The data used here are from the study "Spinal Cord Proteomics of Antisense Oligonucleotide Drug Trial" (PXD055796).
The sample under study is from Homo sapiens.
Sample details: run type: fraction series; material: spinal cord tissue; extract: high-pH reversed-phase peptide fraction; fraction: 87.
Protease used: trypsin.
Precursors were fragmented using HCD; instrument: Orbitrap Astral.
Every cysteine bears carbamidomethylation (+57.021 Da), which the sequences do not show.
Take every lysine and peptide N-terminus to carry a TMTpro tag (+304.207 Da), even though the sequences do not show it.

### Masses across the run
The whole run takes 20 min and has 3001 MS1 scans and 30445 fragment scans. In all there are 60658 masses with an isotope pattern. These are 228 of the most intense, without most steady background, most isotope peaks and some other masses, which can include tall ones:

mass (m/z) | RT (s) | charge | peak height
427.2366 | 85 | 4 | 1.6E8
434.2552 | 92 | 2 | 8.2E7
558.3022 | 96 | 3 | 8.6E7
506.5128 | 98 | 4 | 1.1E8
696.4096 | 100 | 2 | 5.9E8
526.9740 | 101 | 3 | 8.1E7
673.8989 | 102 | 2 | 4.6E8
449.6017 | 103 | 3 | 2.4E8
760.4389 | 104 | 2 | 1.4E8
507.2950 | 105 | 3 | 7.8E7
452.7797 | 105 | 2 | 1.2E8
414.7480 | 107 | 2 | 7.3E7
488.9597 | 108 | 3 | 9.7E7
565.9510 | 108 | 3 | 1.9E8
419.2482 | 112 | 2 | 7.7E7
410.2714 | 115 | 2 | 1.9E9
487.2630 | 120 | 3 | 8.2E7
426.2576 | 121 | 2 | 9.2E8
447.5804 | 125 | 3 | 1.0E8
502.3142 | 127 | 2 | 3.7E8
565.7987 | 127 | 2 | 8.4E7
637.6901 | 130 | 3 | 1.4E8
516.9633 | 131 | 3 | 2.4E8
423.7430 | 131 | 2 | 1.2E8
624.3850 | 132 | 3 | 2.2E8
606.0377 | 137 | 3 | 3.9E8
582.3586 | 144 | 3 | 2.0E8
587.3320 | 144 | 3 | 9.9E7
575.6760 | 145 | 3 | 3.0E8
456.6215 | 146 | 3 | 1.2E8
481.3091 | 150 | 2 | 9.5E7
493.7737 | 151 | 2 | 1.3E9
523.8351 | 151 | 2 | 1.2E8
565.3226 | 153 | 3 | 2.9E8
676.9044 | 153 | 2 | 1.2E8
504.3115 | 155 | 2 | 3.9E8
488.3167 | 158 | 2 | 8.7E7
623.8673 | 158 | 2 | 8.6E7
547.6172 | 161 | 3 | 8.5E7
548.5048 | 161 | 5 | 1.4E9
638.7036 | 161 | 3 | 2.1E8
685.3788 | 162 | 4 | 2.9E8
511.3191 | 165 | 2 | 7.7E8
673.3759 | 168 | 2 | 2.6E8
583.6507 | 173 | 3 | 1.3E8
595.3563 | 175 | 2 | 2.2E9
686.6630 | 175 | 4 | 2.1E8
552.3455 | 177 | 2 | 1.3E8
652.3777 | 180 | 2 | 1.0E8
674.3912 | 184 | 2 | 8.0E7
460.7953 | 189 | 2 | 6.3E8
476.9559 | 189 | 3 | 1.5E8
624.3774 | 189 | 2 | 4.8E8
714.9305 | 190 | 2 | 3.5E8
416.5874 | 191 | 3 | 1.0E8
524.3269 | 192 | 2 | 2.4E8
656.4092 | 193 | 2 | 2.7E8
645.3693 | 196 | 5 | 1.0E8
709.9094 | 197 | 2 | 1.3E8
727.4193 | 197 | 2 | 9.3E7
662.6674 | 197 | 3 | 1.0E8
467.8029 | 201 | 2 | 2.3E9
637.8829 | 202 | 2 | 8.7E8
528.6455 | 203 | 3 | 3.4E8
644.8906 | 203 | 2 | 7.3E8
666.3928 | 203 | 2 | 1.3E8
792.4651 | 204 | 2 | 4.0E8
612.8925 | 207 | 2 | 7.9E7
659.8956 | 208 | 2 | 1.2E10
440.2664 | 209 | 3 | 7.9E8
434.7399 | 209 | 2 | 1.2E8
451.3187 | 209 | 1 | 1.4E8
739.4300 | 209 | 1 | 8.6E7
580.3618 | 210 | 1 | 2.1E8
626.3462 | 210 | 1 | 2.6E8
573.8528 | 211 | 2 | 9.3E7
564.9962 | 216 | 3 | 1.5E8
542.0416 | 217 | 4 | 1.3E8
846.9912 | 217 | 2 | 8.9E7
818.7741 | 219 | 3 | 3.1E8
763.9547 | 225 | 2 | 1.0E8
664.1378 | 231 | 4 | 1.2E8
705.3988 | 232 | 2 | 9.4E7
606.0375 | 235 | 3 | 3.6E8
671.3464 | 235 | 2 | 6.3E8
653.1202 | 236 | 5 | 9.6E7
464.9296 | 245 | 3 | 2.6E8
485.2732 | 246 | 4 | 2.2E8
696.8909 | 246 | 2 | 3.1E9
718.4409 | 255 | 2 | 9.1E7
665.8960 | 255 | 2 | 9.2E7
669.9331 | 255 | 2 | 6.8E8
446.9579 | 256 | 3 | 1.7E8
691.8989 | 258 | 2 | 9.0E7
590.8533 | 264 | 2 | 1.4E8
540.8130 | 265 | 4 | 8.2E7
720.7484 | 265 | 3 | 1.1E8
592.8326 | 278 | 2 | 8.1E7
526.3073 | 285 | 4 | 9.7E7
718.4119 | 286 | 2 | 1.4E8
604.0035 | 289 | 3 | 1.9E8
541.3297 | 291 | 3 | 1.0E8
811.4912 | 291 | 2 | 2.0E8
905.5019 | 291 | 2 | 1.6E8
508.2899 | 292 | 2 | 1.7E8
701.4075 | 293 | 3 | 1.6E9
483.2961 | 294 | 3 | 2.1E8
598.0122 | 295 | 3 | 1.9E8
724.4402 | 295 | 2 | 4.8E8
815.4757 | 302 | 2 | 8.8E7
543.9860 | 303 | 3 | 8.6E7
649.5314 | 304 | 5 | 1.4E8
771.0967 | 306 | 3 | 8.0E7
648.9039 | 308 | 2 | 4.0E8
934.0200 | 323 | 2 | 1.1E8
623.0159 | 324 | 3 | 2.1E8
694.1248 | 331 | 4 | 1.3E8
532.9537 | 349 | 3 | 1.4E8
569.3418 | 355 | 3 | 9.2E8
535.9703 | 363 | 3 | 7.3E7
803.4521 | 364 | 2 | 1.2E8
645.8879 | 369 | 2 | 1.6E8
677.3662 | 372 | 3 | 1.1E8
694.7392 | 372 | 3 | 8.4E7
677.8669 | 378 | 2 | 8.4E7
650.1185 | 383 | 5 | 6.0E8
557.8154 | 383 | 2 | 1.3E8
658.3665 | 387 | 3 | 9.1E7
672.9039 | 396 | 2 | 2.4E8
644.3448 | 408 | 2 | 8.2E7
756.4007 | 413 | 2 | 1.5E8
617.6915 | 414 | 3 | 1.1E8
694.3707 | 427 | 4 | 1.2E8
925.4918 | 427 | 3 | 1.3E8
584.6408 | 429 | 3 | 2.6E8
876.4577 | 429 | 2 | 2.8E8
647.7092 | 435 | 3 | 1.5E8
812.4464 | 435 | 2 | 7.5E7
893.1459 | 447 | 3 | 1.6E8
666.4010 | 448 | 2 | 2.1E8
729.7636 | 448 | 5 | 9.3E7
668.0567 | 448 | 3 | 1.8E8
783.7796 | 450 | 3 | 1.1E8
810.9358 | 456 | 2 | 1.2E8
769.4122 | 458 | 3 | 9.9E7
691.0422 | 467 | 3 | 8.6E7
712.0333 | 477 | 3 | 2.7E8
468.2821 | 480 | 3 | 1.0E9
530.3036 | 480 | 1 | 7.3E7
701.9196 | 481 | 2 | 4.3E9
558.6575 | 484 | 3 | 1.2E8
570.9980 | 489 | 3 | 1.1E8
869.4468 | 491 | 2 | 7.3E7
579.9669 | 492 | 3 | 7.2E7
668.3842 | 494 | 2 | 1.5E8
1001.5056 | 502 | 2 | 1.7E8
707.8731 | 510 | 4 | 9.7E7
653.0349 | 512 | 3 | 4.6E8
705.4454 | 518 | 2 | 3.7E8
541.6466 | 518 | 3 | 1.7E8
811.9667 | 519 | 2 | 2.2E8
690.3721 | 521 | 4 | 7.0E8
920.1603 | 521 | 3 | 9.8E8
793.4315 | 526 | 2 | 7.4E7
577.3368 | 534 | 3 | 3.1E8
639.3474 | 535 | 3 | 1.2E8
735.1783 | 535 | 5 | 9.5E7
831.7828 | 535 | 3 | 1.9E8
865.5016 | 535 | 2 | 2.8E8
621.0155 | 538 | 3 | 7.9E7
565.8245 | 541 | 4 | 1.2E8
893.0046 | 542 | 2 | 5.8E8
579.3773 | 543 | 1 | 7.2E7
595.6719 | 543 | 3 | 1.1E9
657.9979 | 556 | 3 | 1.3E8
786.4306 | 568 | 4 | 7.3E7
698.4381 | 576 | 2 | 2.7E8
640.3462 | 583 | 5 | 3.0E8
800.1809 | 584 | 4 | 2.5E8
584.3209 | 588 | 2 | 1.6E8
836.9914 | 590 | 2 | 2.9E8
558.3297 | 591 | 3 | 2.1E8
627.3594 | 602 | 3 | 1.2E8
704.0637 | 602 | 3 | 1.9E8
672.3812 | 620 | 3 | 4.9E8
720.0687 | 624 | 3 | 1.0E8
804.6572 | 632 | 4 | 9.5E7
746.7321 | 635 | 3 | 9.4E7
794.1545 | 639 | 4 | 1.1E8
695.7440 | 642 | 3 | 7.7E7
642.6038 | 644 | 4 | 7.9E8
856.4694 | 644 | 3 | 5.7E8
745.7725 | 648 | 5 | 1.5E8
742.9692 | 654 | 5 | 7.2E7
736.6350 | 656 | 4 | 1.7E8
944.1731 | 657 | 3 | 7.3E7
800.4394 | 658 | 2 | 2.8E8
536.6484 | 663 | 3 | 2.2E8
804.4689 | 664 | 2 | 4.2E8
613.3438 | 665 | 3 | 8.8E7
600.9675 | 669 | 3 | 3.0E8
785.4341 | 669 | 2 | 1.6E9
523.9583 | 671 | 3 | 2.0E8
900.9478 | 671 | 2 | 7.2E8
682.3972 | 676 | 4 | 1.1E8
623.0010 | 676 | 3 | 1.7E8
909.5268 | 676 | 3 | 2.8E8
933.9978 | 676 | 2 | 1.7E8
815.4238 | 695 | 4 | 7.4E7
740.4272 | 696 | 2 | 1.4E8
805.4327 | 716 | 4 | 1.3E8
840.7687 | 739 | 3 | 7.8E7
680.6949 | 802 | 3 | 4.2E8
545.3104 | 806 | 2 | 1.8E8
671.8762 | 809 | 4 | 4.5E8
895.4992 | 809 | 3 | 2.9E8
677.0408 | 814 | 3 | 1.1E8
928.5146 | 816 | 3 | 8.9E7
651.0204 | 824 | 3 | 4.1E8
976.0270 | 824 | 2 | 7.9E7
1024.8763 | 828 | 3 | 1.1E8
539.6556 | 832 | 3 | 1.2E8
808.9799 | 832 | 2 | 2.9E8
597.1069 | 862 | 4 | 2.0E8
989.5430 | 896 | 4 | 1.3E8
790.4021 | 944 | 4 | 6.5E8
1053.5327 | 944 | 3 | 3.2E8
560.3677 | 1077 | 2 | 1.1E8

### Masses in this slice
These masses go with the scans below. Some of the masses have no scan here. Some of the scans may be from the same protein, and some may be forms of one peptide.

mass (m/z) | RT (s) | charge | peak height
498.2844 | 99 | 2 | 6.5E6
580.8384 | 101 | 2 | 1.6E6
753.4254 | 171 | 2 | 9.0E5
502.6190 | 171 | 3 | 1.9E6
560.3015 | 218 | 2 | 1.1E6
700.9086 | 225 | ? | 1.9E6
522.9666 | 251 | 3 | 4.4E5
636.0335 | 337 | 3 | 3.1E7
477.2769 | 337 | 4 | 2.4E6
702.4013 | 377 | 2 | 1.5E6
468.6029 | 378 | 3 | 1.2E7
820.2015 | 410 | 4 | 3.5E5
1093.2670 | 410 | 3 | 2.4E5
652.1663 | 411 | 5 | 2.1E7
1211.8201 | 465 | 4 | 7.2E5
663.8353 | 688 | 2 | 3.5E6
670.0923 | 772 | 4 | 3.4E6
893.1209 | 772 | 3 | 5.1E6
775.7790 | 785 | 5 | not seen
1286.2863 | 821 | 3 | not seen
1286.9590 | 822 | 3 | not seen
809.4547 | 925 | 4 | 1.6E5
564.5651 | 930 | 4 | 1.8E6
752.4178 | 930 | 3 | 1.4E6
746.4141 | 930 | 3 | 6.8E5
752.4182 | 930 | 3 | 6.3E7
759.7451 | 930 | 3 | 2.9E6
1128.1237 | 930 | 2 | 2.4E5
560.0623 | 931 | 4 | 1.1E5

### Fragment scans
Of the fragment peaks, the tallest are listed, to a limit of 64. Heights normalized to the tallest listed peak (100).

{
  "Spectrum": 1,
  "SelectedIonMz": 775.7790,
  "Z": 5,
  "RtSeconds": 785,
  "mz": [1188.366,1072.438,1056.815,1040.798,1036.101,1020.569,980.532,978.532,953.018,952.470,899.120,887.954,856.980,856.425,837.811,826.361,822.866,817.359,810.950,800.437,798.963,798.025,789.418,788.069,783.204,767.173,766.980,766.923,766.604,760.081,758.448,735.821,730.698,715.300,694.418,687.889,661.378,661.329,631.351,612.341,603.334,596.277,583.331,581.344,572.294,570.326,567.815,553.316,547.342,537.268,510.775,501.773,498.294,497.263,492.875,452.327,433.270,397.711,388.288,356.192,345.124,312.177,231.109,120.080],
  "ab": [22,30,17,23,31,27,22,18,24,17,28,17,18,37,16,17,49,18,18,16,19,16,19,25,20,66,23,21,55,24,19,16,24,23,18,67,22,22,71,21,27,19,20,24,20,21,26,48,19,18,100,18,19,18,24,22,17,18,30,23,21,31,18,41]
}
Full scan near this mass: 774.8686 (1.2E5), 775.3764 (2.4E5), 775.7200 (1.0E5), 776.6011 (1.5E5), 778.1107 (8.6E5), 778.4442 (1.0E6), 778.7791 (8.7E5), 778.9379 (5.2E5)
Candidate: TYSHLNIAGLVGSIDNDFCGTDM[Oxidation]TIGTDSALHR at M+3 45%
Fragment annotation: [(120.080, "imm. F"), (312.177, "y2"), (356.192, "int. NIAG"), (501.773, "b6-H2O++"), (510.775, "b6++"), (583.331, "y5"), (631.351, "b9++"), (687.889, "b10++"), (800.437, "b13-H2O++"), (817.359, "y15-NH3++"), (856.425, "y8"), (856.980, "b14-H2O++"), (980.532, "b16++")]

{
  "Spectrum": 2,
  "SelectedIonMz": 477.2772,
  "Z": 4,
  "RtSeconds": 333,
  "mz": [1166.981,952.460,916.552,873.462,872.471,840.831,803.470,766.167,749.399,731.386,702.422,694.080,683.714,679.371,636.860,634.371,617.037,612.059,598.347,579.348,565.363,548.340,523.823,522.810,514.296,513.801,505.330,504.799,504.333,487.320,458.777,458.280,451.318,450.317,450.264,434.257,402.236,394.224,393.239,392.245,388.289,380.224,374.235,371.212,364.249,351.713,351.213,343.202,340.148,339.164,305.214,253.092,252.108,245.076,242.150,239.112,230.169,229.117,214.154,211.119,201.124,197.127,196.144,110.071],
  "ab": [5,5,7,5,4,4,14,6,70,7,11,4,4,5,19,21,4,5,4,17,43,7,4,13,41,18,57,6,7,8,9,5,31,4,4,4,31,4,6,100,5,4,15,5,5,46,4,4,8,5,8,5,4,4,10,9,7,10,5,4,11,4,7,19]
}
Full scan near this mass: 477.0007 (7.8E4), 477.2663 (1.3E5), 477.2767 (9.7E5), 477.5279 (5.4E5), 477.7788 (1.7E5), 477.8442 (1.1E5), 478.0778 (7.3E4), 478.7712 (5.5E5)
Candidate: SLEDLQLTHNK 99%
Fragment annotation: [(110.071, "imm. H"), (201.124, "int. DL-CO"), (211.119, "int. TH-CO"), (214.154, "int. LQ-CO"), (229.117, "int. DL"), (239.112, "int. TH"), (242.150, "int. LQ"), (245.076, "int. ED"), (252.108, "int. HN"), (305.214, "whole tag"), (343.202, "y3-NH3++"), (351.713, "y3++"), (364.249, "a1"), (392.245, "b1"), (393.239, "y4-H2O++"), (402.236, "y4++"), (450.264, "y5-NH3++"), (451.318, "y1"), (458.777, "y5++"), (487.320, "b2-H2O"), (505.330, "b2"), (513.801, "y6-H2O++"), (514.296, "y6-NH3++"), (522.810, "y6++"), (548.340, "y2-NH3"), (565.363, "y2"), (579.348, "y7++"), (634.371, "b3"), (636.860, "y8++"), (702.422, "y3"), (731.386, "b4-H2O"), (749.399, "b4"), (803.470, "y4"), (916.552, "y5")]

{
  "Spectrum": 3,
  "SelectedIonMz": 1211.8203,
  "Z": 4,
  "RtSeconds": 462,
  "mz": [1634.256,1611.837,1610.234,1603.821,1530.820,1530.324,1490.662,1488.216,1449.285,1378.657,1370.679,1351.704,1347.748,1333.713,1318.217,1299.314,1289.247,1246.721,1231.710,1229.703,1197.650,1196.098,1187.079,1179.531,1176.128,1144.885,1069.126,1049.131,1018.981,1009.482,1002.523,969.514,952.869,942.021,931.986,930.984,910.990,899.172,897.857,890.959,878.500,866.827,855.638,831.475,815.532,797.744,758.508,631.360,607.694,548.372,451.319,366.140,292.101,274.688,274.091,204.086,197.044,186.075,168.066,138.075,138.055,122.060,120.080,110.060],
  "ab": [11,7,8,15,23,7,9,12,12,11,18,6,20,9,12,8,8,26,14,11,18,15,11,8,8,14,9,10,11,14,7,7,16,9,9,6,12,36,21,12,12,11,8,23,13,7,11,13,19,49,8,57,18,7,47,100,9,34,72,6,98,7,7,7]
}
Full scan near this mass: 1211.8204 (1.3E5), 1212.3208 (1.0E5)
Candidate: LHINHNNLTESVGPLPK plus an N-glycan near 2353 Da; its composition is open 90%
Fragment annotation: [(138.055, "HexNAc fragment oxonium"), (168.066, "HexNAc-2H2O oxonium"), (186.075, "HexNAc-H2O oxonium"), (204.086, "HexNAc oxonium"), (274.688, "y2++"), (366.140, "HexHexNAc oxonium"), (451.319, "y1"), (548.372, "y2"), (758.508, "y4"), (815.532, "y5"), (1231.710, "y9"), (1347.748, "Y1++"), (1449.285, "Y2++"), (1530.324, "Y3++"), (1530.820, "Y3++ iso1")]

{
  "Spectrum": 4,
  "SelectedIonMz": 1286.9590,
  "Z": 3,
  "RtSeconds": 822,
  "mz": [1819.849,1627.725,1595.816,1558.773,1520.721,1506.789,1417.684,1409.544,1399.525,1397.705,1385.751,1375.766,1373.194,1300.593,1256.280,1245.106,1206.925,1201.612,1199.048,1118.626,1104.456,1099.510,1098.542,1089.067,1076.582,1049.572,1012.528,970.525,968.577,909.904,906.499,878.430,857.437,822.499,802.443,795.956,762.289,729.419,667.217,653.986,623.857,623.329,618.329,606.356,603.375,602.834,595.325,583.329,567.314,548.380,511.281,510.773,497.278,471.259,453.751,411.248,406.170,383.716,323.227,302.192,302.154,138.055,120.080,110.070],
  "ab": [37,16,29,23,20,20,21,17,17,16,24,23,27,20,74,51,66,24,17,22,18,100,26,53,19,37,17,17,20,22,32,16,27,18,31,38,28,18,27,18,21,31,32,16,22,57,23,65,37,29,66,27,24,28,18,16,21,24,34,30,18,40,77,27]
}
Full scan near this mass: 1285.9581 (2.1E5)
Candidate: TYSHLNIAGLVGSIDNDFCGTDMTIGTDSALHR at M+3 60%
Fragment annotation: [(110.070, "imm. H"), (120.080, "imm. F"), (453.751, "b5++"), (510.773, "b6++"), (567.314, "b7++"), (583.329, "y5"), (602.834, "b8++"), (906.499, "b5"), (1201.612, "y11"), (1417.684, "y13"), (1520.721, "b26-NH3++")]

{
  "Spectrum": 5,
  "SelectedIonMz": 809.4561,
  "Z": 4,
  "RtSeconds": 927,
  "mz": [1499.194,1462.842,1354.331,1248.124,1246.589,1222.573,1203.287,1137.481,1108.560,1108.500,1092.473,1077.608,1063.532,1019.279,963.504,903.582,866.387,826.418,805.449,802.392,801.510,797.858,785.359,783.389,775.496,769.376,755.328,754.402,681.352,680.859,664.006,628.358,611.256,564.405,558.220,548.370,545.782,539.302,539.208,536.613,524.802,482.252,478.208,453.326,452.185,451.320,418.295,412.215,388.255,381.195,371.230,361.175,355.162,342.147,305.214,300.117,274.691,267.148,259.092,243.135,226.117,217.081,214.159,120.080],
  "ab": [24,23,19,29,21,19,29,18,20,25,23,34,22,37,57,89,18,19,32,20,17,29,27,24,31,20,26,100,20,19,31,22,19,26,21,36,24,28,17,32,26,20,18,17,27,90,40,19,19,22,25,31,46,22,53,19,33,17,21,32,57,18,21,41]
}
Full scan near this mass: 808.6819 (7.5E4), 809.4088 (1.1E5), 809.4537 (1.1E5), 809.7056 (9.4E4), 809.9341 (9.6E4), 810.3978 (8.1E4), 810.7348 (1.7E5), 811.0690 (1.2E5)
Candidate: NAYTPQEIVGGIPDSEQLLPELLK at M+2 60%
Fragment annotation: [(305.214, "whole tag"), (451.320, "y1"), (564.405, "y2"), (754.402, "b4"), (903.582, "y5"), (1108.560, "b7")]

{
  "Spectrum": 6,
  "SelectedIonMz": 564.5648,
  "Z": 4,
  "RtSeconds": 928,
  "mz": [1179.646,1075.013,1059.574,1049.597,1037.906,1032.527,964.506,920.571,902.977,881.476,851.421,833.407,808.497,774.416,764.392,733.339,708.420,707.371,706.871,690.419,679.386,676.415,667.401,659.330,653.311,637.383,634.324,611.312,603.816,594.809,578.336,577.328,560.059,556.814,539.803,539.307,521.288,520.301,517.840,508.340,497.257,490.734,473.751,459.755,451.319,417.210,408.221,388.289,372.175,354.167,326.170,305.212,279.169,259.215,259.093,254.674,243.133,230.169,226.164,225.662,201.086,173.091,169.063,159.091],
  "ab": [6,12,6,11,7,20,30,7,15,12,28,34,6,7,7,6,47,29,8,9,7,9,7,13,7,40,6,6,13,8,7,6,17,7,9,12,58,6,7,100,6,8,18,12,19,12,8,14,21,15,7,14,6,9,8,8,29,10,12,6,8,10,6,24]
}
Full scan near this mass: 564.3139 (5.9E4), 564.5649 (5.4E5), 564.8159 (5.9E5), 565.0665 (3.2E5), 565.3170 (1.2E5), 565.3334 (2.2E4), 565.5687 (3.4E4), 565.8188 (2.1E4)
Candidate: SEWGSLLEELVAEGK 99%
Fragment annotation: [(159.091, "imm. W"), (173.091, "int. AE-CO"), (201.086, "int. AE"), (226.164, "y1++"), (243.133, "int. LE"), (254.674, "y2++"), (259.093, "int. EE"), (305.212, "whole tag"), (354.167, "int. LEE-H2O"), (372.175, "int. LEE"), (451.319, "y1"), (508.340, "y2"), (521.288, "b2"), (560.059, "precursor-H2O++++"), (637.383, "y3"), (707.371, "b3"), (708.420, "y4"), (764.392, "b4"), (833.407, "b5-H2O"), (851.421, "b5"), (920.571, "y6"), (964.506, "b6"), (1059.574, "b7-H2O")]

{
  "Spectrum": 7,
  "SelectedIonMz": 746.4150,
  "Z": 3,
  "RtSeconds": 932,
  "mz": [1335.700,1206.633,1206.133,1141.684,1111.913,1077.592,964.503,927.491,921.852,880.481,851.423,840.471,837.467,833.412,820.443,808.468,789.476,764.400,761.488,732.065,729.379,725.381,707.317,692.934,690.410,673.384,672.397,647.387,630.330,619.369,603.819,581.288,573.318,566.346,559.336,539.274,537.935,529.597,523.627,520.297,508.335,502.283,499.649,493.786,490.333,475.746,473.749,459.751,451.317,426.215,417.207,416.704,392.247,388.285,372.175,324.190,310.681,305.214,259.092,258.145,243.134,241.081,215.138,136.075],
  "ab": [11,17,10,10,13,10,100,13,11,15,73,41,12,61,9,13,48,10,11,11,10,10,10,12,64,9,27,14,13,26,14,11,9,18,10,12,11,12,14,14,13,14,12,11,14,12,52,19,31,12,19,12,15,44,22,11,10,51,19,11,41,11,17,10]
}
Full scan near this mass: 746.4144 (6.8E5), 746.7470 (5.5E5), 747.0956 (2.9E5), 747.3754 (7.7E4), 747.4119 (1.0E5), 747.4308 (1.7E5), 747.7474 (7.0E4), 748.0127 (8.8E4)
Compared with scan 6, the neutral mass is about 18.01 Da lighter. Shared peaks include scan 6's b4, b5, b6, y1 and y2. Shifted by that mass: that scan's y3 to 619.369, y4 to 690.410.
Candidate: SEWGSLLEELVAE[Dehydrated]GK 85%
Fragment annotation: [(258.145, "int. GSL"), (305.214, "whole tag"), (372.175, "int. LEE"), (392.247, "b1"), (451.317, "y1"), (490.333, "y2-H2O"), (508.335, "y2"), (619.369, "y3"), (672.397, "y4-H2O"), (673.384, "y4-NH3"), (690.410, "y4"), (764.400, "b4"), (789.476, "y5"), (833.412, "b5-H2O"), (851.423, "b5"), (964.503, "b6"), (1077.592, "b7"), (1206.633, "b8"), (1335.700, "b9")]

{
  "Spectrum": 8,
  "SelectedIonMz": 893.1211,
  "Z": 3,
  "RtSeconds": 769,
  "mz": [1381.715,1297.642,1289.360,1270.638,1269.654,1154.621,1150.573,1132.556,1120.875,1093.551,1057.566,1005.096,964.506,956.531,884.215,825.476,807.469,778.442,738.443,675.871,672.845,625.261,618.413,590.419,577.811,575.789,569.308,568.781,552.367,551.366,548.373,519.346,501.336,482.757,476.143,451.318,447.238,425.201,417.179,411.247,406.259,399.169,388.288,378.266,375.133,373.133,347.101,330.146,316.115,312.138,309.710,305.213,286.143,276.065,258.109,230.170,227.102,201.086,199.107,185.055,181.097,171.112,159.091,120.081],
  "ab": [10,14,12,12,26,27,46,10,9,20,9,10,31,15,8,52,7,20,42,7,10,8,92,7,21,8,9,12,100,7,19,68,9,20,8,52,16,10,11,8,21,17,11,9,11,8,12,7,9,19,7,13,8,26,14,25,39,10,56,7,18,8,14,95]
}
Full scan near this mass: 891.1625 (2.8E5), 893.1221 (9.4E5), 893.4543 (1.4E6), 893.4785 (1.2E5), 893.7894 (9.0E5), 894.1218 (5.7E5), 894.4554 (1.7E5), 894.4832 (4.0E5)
Candidate: TLVCDAEGFPEPTMSWTK 99%
Fragment annotation: [(120.081, "imm. F"), (159.091, "imm. W"), (171.112, "int. PT-CO"), (181.097, "int. PT-H2O"), (199.107, "int. PT"), (201.086, "int. AE"), (227.102, "int. PE"), (258.109, "int. AEG"), (276.065, "int. CD"), (305.213, "whole tag"), (312.138, "int. PTM-H2O"), (316.115, "int. DAE"), (330.146, "int. PTM"), (347.101, "int. CDA"), (373.133, "int. DAEG"), (375.133, "int. VCD"), (378.266, "a1"), (406.259, "b1"), (417.179, "int. PTMS"), (425.201, "int. PEPT"), (451.318, "y1"), (476.143, "int. CDAE"), (501.336, "b2-H2O"), (519.346, "b2"), (552.367, "y2"), (577.811, "y7++"), (590.419, "a3"), (618.413, "b3"), (738.443, "y3"), (778.442, "b4"), (807.469, "y4-H2O"), (825.476, "y4"), (964.506, "b6"), (1057.566, "y6"), (1093.551, "b7"), (1132.556, "b8-H2O"), (1150.573, "b8"), (1154.621, "y7"), (1297.642, "b9")]

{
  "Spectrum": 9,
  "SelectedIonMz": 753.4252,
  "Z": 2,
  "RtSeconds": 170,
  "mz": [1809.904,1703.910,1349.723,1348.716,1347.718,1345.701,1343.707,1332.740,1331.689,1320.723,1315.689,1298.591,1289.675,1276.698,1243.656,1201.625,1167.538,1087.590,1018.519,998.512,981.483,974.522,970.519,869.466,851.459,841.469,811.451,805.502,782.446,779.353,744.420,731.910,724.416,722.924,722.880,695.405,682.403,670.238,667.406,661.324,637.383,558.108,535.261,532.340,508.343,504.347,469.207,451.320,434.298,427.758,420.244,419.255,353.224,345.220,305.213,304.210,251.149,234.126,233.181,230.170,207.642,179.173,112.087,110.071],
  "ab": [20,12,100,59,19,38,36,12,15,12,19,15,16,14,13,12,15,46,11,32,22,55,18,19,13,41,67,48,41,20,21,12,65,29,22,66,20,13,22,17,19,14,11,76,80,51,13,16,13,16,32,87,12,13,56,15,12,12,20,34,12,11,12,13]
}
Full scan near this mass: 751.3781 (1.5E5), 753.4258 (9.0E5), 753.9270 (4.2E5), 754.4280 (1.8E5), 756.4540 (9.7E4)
Candidate: NLYSSEGK 99%
Fragment annotation: [(305.213, "whole tag"), (419.255, "b1"), (434.298, "y1-NH3"), (451.320, "y1"), (504.347, "a2"), (508.343, "y2"), (532.340, "b2"), (637.383, "y3"), (667.406, "a3"), (695.405, "b3"), (724.416, "y4"), (744.420, "precursor-H2O++"), (782.446, "b4"), (811.451, "y5"), (841.469, "a5"), (851.459, "b5-H2O"), (869.466, "b5"), (970.519, "a6"), (974.522, "y6"), (981.483, "b6-NH3"), (998.512, "b6"), (1087.590, "y7")]

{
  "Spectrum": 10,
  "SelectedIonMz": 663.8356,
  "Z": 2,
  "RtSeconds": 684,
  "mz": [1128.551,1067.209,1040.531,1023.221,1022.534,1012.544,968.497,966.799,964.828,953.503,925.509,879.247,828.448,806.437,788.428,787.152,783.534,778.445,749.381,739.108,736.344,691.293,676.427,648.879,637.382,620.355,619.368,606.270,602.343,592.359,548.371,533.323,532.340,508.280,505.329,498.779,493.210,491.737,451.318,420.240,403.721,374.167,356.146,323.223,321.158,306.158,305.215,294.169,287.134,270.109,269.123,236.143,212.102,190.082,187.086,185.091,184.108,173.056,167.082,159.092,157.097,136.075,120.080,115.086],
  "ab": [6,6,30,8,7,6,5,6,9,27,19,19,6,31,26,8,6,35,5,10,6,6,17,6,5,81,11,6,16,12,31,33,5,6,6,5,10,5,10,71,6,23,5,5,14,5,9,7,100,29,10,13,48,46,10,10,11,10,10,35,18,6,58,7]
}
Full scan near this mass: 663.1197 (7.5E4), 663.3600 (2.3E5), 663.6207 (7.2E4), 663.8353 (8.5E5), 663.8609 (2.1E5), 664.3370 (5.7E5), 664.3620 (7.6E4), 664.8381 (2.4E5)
Candidate: DISWFSPNG 99%
Fragment annotation: [(120.080, "imm. F"), (157.097, "int. SP-CO"), (159.092, "imm. W"), (167.082, "int. SP-H2O"), (173.056, "y2-NH3"), (184.108, "int. PN-CO"), (185.091, "int. SP"), (190.082, "y2"), (212.102, "int. PN"), (269.123, "y3-H2O"), (270.109, "y3-NH3"), (287.134, "y3"), (305.215, "whole tag"), (374.167, "y4"), (420.240, "b1"), (505.329, "a2"), (533.323, "b2"), (592.359, "a3"), (602.343, "b3-H2O"), (620.355, "b3"), (778.445, "a4"), (788.428, "b4-H2O"), (806.437, "b4"), (925.509, "a5"), (953.503, "b5"), (1012.544, "a6"), (1022.534, "b6-H2O"), (1040.531, "b6")]

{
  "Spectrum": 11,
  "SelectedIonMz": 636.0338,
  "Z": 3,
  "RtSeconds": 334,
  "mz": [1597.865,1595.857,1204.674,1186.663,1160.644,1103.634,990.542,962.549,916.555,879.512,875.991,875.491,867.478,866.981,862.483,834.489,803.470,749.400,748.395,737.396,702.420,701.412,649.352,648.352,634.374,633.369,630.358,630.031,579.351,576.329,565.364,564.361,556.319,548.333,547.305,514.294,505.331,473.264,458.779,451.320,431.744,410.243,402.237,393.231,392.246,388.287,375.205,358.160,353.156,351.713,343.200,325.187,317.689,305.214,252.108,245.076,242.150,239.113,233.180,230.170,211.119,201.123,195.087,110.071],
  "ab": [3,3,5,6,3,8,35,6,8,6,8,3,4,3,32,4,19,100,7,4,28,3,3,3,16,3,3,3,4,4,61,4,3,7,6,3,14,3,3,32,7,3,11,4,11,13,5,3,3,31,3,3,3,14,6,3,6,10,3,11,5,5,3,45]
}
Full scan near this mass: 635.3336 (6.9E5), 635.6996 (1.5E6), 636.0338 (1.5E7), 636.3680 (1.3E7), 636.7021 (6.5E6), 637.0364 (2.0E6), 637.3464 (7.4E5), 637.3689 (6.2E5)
Same neutral mass as scan 2, at another charge and at about the same time. The peaks in common include that scan's y2, y3, y3++, y4, y4++, y5, y5++ and y7++.
Candidate: SLEDLQLTHNK 99%
Fragment annotation: [(110.071, "imm. H"), (211.119, "int. TH-CO"), (239.113, "int. TH"), (242.150, "int. LQ"), (245.076, "int. ED"), (252.108, "int. HN"), (305.214, "whole tag"), (343.200, "y3-NH3++"), (351.713, "y3++"), (353.156, "int. THN"), (358.160, "int. LED"), (392.246, "b1"), (393.231, "y4-H2O++"), (402.237, "y4++"), (451.320, "y1"), (458.779, "y5++"), (505.331, "b2"), (514.294, "y6-NH3++"), (548.333, "y2-NH3"), (565.364, "y2"), (579.351, "y7++"), (630.031, "precursor-H2O+++"), (630.358, "precursor-NH3+++"), (634.374, "b3"), (702.420, "y3"), (749.400, "b4"), (803.470, "y4"), (834.489, "a5"), (862.483, "b5"), (916.555, "y5"), (962.549, "a6"), (990.542, "b6"), (1103.634, "b7"), (1186.663, "b8-H2O"), (1204.674, "b8")]

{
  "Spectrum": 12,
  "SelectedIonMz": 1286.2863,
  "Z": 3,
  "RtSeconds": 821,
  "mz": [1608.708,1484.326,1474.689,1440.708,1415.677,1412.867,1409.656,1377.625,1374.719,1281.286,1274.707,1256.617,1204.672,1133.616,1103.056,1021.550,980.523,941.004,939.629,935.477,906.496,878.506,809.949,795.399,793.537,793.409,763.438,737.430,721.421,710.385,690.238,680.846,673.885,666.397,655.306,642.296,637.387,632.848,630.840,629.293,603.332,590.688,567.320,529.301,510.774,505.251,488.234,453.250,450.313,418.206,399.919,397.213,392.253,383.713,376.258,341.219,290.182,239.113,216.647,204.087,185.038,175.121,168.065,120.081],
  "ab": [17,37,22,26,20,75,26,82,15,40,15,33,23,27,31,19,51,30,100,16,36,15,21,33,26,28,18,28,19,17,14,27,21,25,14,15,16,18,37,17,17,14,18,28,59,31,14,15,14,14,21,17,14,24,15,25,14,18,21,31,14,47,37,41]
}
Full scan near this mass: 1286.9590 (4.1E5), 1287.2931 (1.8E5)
Candidate: TYSHLNIAGLVGSIDNDFCGTDMTIGTDSALHR at M+1 35%; alternatively TYSHLNIAGLVGSIDN[Deamidated]DFCGTDMTIGTDSALHR 30%
Either deamidation, or the instrument picked a heavier isotope.
Fragment annotation, taking the likeliest candidate: [(120.081, "imm. F"), (175.121, "y1"), (341.219, "int. LNI"), (397.213, "b4++"), (510.774, "b6++"), (567.320, "b7++"), (737.430, "b11++"), (793.409, "b4"), (878.506, "a5"), (906.496, "b5"), (980.523, "b16++"), (1103.056, "b18-NH3++"), (1133.616, "b7"), (1204.672, "b8"), (1409.656, "y27-H2O++"), (1474.689, "y14")]

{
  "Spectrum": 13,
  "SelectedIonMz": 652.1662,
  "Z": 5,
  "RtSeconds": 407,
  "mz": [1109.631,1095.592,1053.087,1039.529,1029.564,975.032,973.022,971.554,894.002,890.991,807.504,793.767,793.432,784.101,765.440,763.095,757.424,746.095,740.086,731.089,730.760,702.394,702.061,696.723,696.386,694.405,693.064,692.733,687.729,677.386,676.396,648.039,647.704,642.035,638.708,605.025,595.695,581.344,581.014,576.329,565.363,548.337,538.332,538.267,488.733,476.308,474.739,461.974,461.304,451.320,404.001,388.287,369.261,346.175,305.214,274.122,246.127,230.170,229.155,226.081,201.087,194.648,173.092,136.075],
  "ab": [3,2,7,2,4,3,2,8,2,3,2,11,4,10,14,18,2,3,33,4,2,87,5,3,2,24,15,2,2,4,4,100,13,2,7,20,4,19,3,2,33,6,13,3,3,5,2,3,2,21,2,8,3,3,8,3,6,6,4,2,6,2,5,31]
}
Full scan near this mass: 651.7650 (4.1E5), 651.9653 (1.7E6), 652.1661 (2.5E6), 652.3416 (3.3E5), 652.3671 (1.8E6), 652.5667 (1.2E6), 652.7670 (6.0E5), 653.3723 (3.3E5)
Candidate: KVDKNDEAEYICIAENK at M+1 99%
Fragment annotation: [(136.075, "imm. Y"), (173.092, "int. EA-CO"), (201.087, "int. EA"), (246.127, "int. IC-CO"), (274.122, "int. IC"), (305.214, "whole tag"), (369.261, "b1++"), (451.320, "y1"), (461.974, "b4+++"), (476.308, "b3++"), (538.332, "b6+++"), (548.337, "y2-NH3"), (565.363, "y2"), (576.329, "y7++"), (581.344, "b7+++"), (605.025, "b8+++"), (648.039, "b9+++"), (676.396, "y3-H2O"), (694.405, "y3"), (702.394, "b10+++"), (740.086, "b11+++"), (765.440, "y4"), (793.432, "b12+++"), (793.767, "b12+++ iso1"), (971.554, "b9++"), (1053.087, "b10++"), (1109.631, "b11++")]

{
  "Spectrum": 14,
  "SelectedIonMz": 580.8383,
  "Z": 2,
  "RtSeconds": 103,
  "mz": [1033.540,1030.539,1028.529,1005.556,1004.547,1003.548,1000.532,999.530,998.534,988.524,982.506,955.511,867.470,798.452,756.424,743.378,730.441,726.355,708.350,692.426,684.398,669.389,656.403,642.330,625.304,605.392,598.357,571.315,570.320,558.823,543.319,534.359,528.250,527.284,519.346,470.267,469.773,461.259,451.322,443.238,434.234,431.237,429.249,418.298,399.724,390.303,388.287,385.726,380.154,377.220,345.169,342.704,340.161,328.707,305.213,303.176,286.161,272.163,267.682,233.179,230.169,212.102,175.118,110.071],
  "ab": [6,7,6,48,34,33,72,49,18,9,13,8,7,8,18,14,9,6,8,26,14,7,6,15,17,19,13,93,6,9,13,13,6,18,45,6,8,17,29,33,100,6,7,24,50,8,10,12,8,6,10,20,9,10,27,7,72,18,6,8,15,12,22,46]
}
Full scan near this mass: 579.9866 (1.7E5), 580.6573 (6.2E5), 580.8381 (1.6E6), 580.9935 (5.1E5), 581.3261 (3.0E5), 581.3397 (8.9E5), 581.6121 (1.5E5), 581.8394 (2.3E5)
Candidate: LTPNQQR 90%
Fragment annotation: [(175.118, "y1"), (303.176, "y2"), (305.213, "whole tag"), (390.303, "a1"), (418.298, "b1"), (431.237, "y3"), (519.346, "b2"), (528.250, "y4-NH3"), (625.304, "y5-NH3"), (642.330, "y5"), (726.355, "y6-NH3"), (730.441, "b4"), (743.378, "y6")]

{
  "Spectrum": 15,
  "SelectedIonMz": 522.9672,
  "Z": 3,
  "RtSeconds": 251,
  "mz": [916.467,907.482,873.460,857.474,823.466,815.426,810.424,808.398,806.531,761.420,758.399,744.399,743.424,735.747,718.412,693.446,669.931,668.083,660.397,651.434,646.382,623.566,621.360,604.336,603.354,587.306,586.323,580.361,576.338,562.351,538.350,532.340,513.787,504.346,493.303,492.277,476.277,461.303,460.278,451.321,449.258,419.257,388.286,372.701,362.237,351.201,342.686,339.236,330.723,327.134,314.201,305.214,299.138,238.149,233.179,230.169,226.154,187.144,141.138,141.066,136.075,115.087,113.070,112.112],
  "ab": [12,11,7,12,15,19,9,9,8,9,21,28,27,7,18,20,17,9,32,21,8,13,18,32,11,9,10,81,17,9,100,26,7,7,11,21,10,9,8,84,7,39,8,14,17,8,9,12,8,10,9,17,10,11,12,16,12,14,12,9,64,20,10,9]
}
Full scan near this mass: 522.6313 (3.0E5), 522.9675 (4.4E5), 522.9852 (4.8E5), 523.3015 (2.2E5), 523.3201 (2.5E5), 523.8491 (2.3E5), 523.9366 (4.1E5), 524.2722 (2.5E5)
Candidate: NIQYYEK at M+1 99%
Fragment annotation: [(136.075, "imm. Y"), (305.214, "whole tag"), (419.257, "b1"), (451.321, "y1"), (504.346, "a2"), (532.340, "b2"), (562.351, "y2-H2O"), (580.361, "y2"), (660.397, "b3"), (743.424, "y3"), (823.466, "b4")]

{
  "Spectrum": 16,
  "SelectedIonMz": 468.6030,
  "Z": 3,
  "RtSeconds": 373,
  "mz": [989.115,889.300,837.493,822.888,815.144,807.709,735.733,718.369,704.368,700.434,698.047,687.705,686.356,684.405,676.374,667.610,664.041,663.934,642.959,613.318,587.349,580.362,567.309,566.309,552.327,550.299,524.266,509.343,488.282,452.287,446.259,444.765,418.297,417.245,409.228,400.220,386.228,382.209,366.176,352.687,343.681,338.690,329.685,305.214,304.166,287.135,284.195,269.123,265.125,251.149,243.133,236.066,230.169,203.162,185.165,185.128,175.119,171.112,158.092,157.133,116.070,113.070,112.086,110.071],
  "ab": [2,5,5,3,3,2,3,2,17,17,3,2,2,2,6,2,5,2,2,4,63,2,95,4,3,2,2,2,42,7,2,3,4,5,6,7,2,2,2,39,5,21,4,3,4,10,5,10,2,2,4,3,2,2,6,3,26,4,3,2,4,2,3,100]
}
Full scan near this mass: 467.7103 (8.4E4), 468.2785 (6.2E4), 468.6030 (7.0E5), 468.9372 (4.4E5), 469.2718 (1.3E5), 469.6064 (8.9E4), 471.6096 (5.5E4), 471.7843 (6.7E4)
Candidate: FDHLVAIER 99%
Fragment annotation: [(110.071, "imm. H"), (112.086, "imm. R-NH3"), (157.133, "int. AI-CO"), (158.092, "y1-NH3"), (171.112, "int. VA"), (175.119, "y1"), (185.128, "int. AI"), (243.133, "int. IE"), (251.149, "int. HL"), (284.195, "int. LVA"), (287.135, "y2-NH3"), (305.214, "whole tag"), (343.681, "b3-H2O++"), (352.687, "b3++"), (366.176, "int. DHL"), (400.220, "y3-NH3"), (409.228, "b4++"), (417.245, "y3"), (452.287, "b1"), (488.282, "y4"), (567.309, "b2"), (587.349, "y5"), (676.374, "a3"), (686.356, "b3-H2O"), (700.434, "y6"), (704.368, "b3"), (837.493, "y7")]

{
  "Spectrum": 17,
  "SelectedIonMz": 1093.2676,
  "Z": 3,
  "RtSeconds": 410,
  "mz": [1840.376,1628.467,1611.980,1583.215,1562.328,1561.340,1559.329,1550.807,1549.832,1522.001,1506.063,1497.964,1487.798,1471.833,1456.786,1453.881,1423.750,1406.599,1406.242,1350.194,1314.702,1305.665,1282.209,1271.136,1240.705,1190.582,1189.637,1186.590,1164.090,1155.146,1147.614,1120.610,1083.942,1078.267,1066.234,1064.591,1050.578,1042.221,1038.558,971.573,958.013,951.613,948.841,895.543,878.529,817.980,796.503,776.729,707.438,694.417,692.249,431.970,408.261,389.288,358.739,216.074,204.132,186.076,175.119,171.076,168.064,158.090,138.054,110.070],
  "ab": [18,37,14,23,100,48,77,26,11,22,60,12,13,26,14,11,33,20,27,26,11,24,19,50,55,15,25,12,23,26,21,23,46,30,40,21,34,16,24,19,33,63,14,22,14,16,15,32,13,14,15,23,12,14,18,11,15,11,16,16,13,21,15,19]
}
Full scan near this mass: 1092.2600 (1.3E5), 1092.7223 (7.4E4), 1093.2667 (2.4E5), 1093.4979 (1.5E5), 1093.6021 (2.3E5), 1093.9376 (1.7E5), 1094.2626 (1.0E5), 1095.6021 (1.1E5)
Candidate: KVDKNDEAEYICIAENK plus a sodium ion in place of a proton (+21.982 Da), site not determined 90%
Fragment annotation: [(694.417, "y3"), (817.980, "b6++"), (878.529, "y5"), (951.613, "b3"), (1038.558, "y6"), (1120.610, "b11++"), (1164.090, "y14++"), (1271.136, "y16++"), (1314.702, "y8"), (1497.964, "b5")]

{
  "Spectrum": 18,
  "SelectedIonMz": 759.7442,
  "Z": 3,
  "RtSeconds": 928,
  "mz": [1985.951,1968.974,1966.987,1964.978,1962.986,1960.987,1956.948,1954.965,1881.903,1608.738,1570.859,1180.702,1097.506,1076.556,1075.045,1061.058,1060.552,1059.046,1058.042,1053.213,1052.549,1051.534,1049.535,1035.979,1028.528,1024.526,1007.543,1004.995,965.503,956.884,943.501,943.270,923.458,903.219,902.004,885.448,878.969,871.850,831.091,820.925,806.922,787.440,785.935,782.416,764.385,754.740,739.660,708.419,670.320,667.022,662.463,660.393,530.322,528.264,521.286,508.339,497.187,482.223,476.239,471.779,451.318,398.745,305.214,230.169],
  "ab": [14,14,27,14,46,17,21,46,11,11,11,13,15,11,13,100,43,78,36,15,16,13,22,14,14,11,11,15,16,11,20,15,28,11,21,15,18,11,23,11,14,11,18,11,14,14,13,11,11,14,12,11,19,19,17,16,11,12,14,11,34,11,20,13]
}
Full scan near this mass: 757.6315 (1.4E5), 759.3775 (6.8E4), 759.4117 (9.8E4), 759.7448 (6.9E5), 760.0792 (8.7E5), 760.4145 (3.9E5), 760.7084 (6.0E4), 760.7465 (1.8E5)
Candidate: SEWGSLLEELVAEGK + a sodium ion in place of a proton (+21.982 Da) (site open) 40%
Fragment annotation: [(305.214, "whole tag"), (451.318, "y1"), (508.339, "y2"), (521.286, "b2"), (708.419, "y4"), (764.385, "b4"), (785.935, "y12++"), (878.969, "y13++"), (943.501, "y14++"), (1570.859, "y12")]

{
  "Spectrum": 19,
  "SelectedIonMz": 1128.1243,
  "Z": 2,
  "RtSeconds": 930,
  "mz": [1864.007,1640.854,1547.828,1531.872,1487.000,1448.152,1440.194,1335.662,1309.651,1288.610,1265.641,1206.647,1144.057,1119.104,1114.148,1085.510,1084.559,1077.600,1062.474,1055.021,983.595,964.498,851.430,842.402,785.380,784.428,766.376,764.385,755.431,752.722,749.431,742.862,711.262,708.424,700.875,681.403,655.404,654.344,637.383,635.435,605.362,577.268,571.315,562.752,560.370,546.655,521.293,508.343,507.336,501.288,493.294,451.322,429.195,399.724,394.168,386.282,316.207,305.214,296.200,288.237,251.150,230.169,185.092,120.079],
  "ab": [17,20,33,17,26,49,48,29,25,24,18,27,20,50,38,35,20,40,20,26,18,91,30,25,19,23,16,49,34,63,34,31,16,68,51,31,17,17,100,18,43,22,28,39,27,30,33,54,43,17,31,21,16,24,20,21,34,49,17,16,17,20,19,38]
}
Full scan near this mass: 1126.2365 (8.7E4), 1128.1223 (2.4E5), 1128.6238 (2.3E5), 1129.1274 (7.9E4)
The same neutral mass as scan 6, in a different charge state and at about the same time. The peaks in common include scan 6's b2, b4, b5, b6, y1, y2, y3 and y4.
Candidate: SEWGSLLEELVAEGK 99%
Fragment annotation: [(305.214, "whole tag"), (451.322, "y1"), (493.294, "a2"), (508.343, "y2"), (521.293, "b2"), (637.383, "y3"), (708.424, "y4"), (764.385, "b4"), (851.430, "b5"), (964.498, "b6"), (1077.600, "b7"), (1119.104, "precursor-H2O++"), (1206.647, "b8"), (1335.662, "b9"), (1531.872, "y12-NH3"), (1547.828, "b11"), (1864.007, "y14")]

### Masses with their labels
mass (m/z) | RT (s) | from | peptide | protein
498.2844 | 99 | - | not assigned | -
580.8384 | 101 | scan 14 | LTPNQQR | NCAM1
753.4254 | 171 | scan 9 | NLYSSEGK | PFKL
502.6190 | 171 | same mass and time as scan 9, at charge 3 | NLYSSEGK | PFKL
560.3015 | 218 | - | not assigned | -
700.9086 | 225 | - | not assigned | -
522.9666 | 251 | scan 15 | NIQYYEK at M+1 | SNX30
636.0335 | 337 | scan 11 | SLEDLQLTHNK | LUM
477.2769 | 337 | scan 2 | SLEDLQLTHNK | LUM
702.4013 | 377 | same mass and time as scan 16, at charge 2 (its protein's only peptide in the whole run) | FDHLVAIER | DGLUCY (rests on one peptide)
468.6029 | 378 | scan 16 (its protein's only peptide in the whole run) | FDHLVAIER | DGLUCY (rests on one peptide)
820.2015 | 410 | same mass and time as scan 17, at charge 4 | KVDKNDEAEYICIAENK and a sodium ion in place of a proton (+21.982 Da), position not fixed by the fragments | NCAM1
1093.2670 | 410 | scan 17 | KVDKNDEAEYICIAENK and a sodium ion in place of a proton (+21.982 Da), position not fixed by the fragments | NCAM1
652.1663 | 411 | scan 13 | KVDKNDEAEYICIAENK at M+1 | NCAM1
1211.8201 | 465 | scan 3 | LHINHNNLTESVGPLPK with an N-glycan of about 2353 Da, composition not settled | LUM
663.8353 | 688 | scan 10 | DISWFSPNG | NCAM1
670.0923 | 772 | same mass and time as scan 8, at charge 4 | TLVCDAEGFPEPTMSWTK | NCAM1
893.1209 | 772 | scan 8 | TLVCDAEGFPEPTMSWTK | NCAM1
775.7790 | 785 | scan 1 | TYSHLNIAGLVGSIDNDFCGTDM[Oxidation]TIGTDSALHR at M+3 (only a guess) | PFKL, if the peptide is right
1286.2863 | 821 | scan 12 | TYSHLNIAGLVGSIDNDFCGTDMTIGTDSALHR at M+1 (only a guess) | PFKL, if the peptide is right
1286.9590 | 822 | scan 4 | TYSHLNIAGLVGSIDNDFCGTDMTIGTDSALHR at M+3 (uncertain) | PFKL, if the peptide is right
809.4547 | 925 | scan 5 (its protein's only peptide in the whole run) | NAYTPQEIVGGIPDSEQLLPELLK at M+2 (uncertain) | GALNS, if the peptide is right (rests on one peptide)
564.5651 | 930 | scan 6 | SEWGSLLEELVAEGK | PFKL
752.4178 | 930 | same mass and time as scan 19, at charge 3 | SEWGSLLEELVAEGK | PFKL
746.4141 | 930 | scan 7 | SEWGSLLEELVAE[Dehydrated]GK | PFKL
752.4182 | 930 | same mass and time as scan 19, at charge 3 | SEWGSLLEELVAEGK | PFKL
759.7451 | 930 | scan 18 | SEWGSLLEELVAEGK, carrying a sodium ion in place of a proton (+21.982 Da) at an undetermined site (only a guess) | PFKL, if the peptide is right
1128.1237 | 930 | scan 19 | SEWGSLLEELVAEGK | PFKL
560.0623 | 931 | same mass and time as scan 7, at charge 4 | SEWGSLLEELVAE[Dehydrated]GK | PFKL

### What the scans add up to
- Scans 2, 3 and 11: 2 peptides of Lumican (LUM, P51884). These scans cover residues 121-148 of its 338 residues.
- Scans 6, 7, 9 and 19: 2 peptides of ATP-dependent 6-phosphofructokinase, liver type (PFKL, P17858). These scans cover residues 130-144 and 641-648 of its 780 residues. Scans 1, 4, 12 and 18 may belong here too.
- Scans 8, 10, 13, 14 and 17: 4 peptides of Neural cell adhesion molecule 1 (NCAM1, P13591). These scans cover residues 51-59, 62-68, 232-249 and 276-292 of its 858 residues.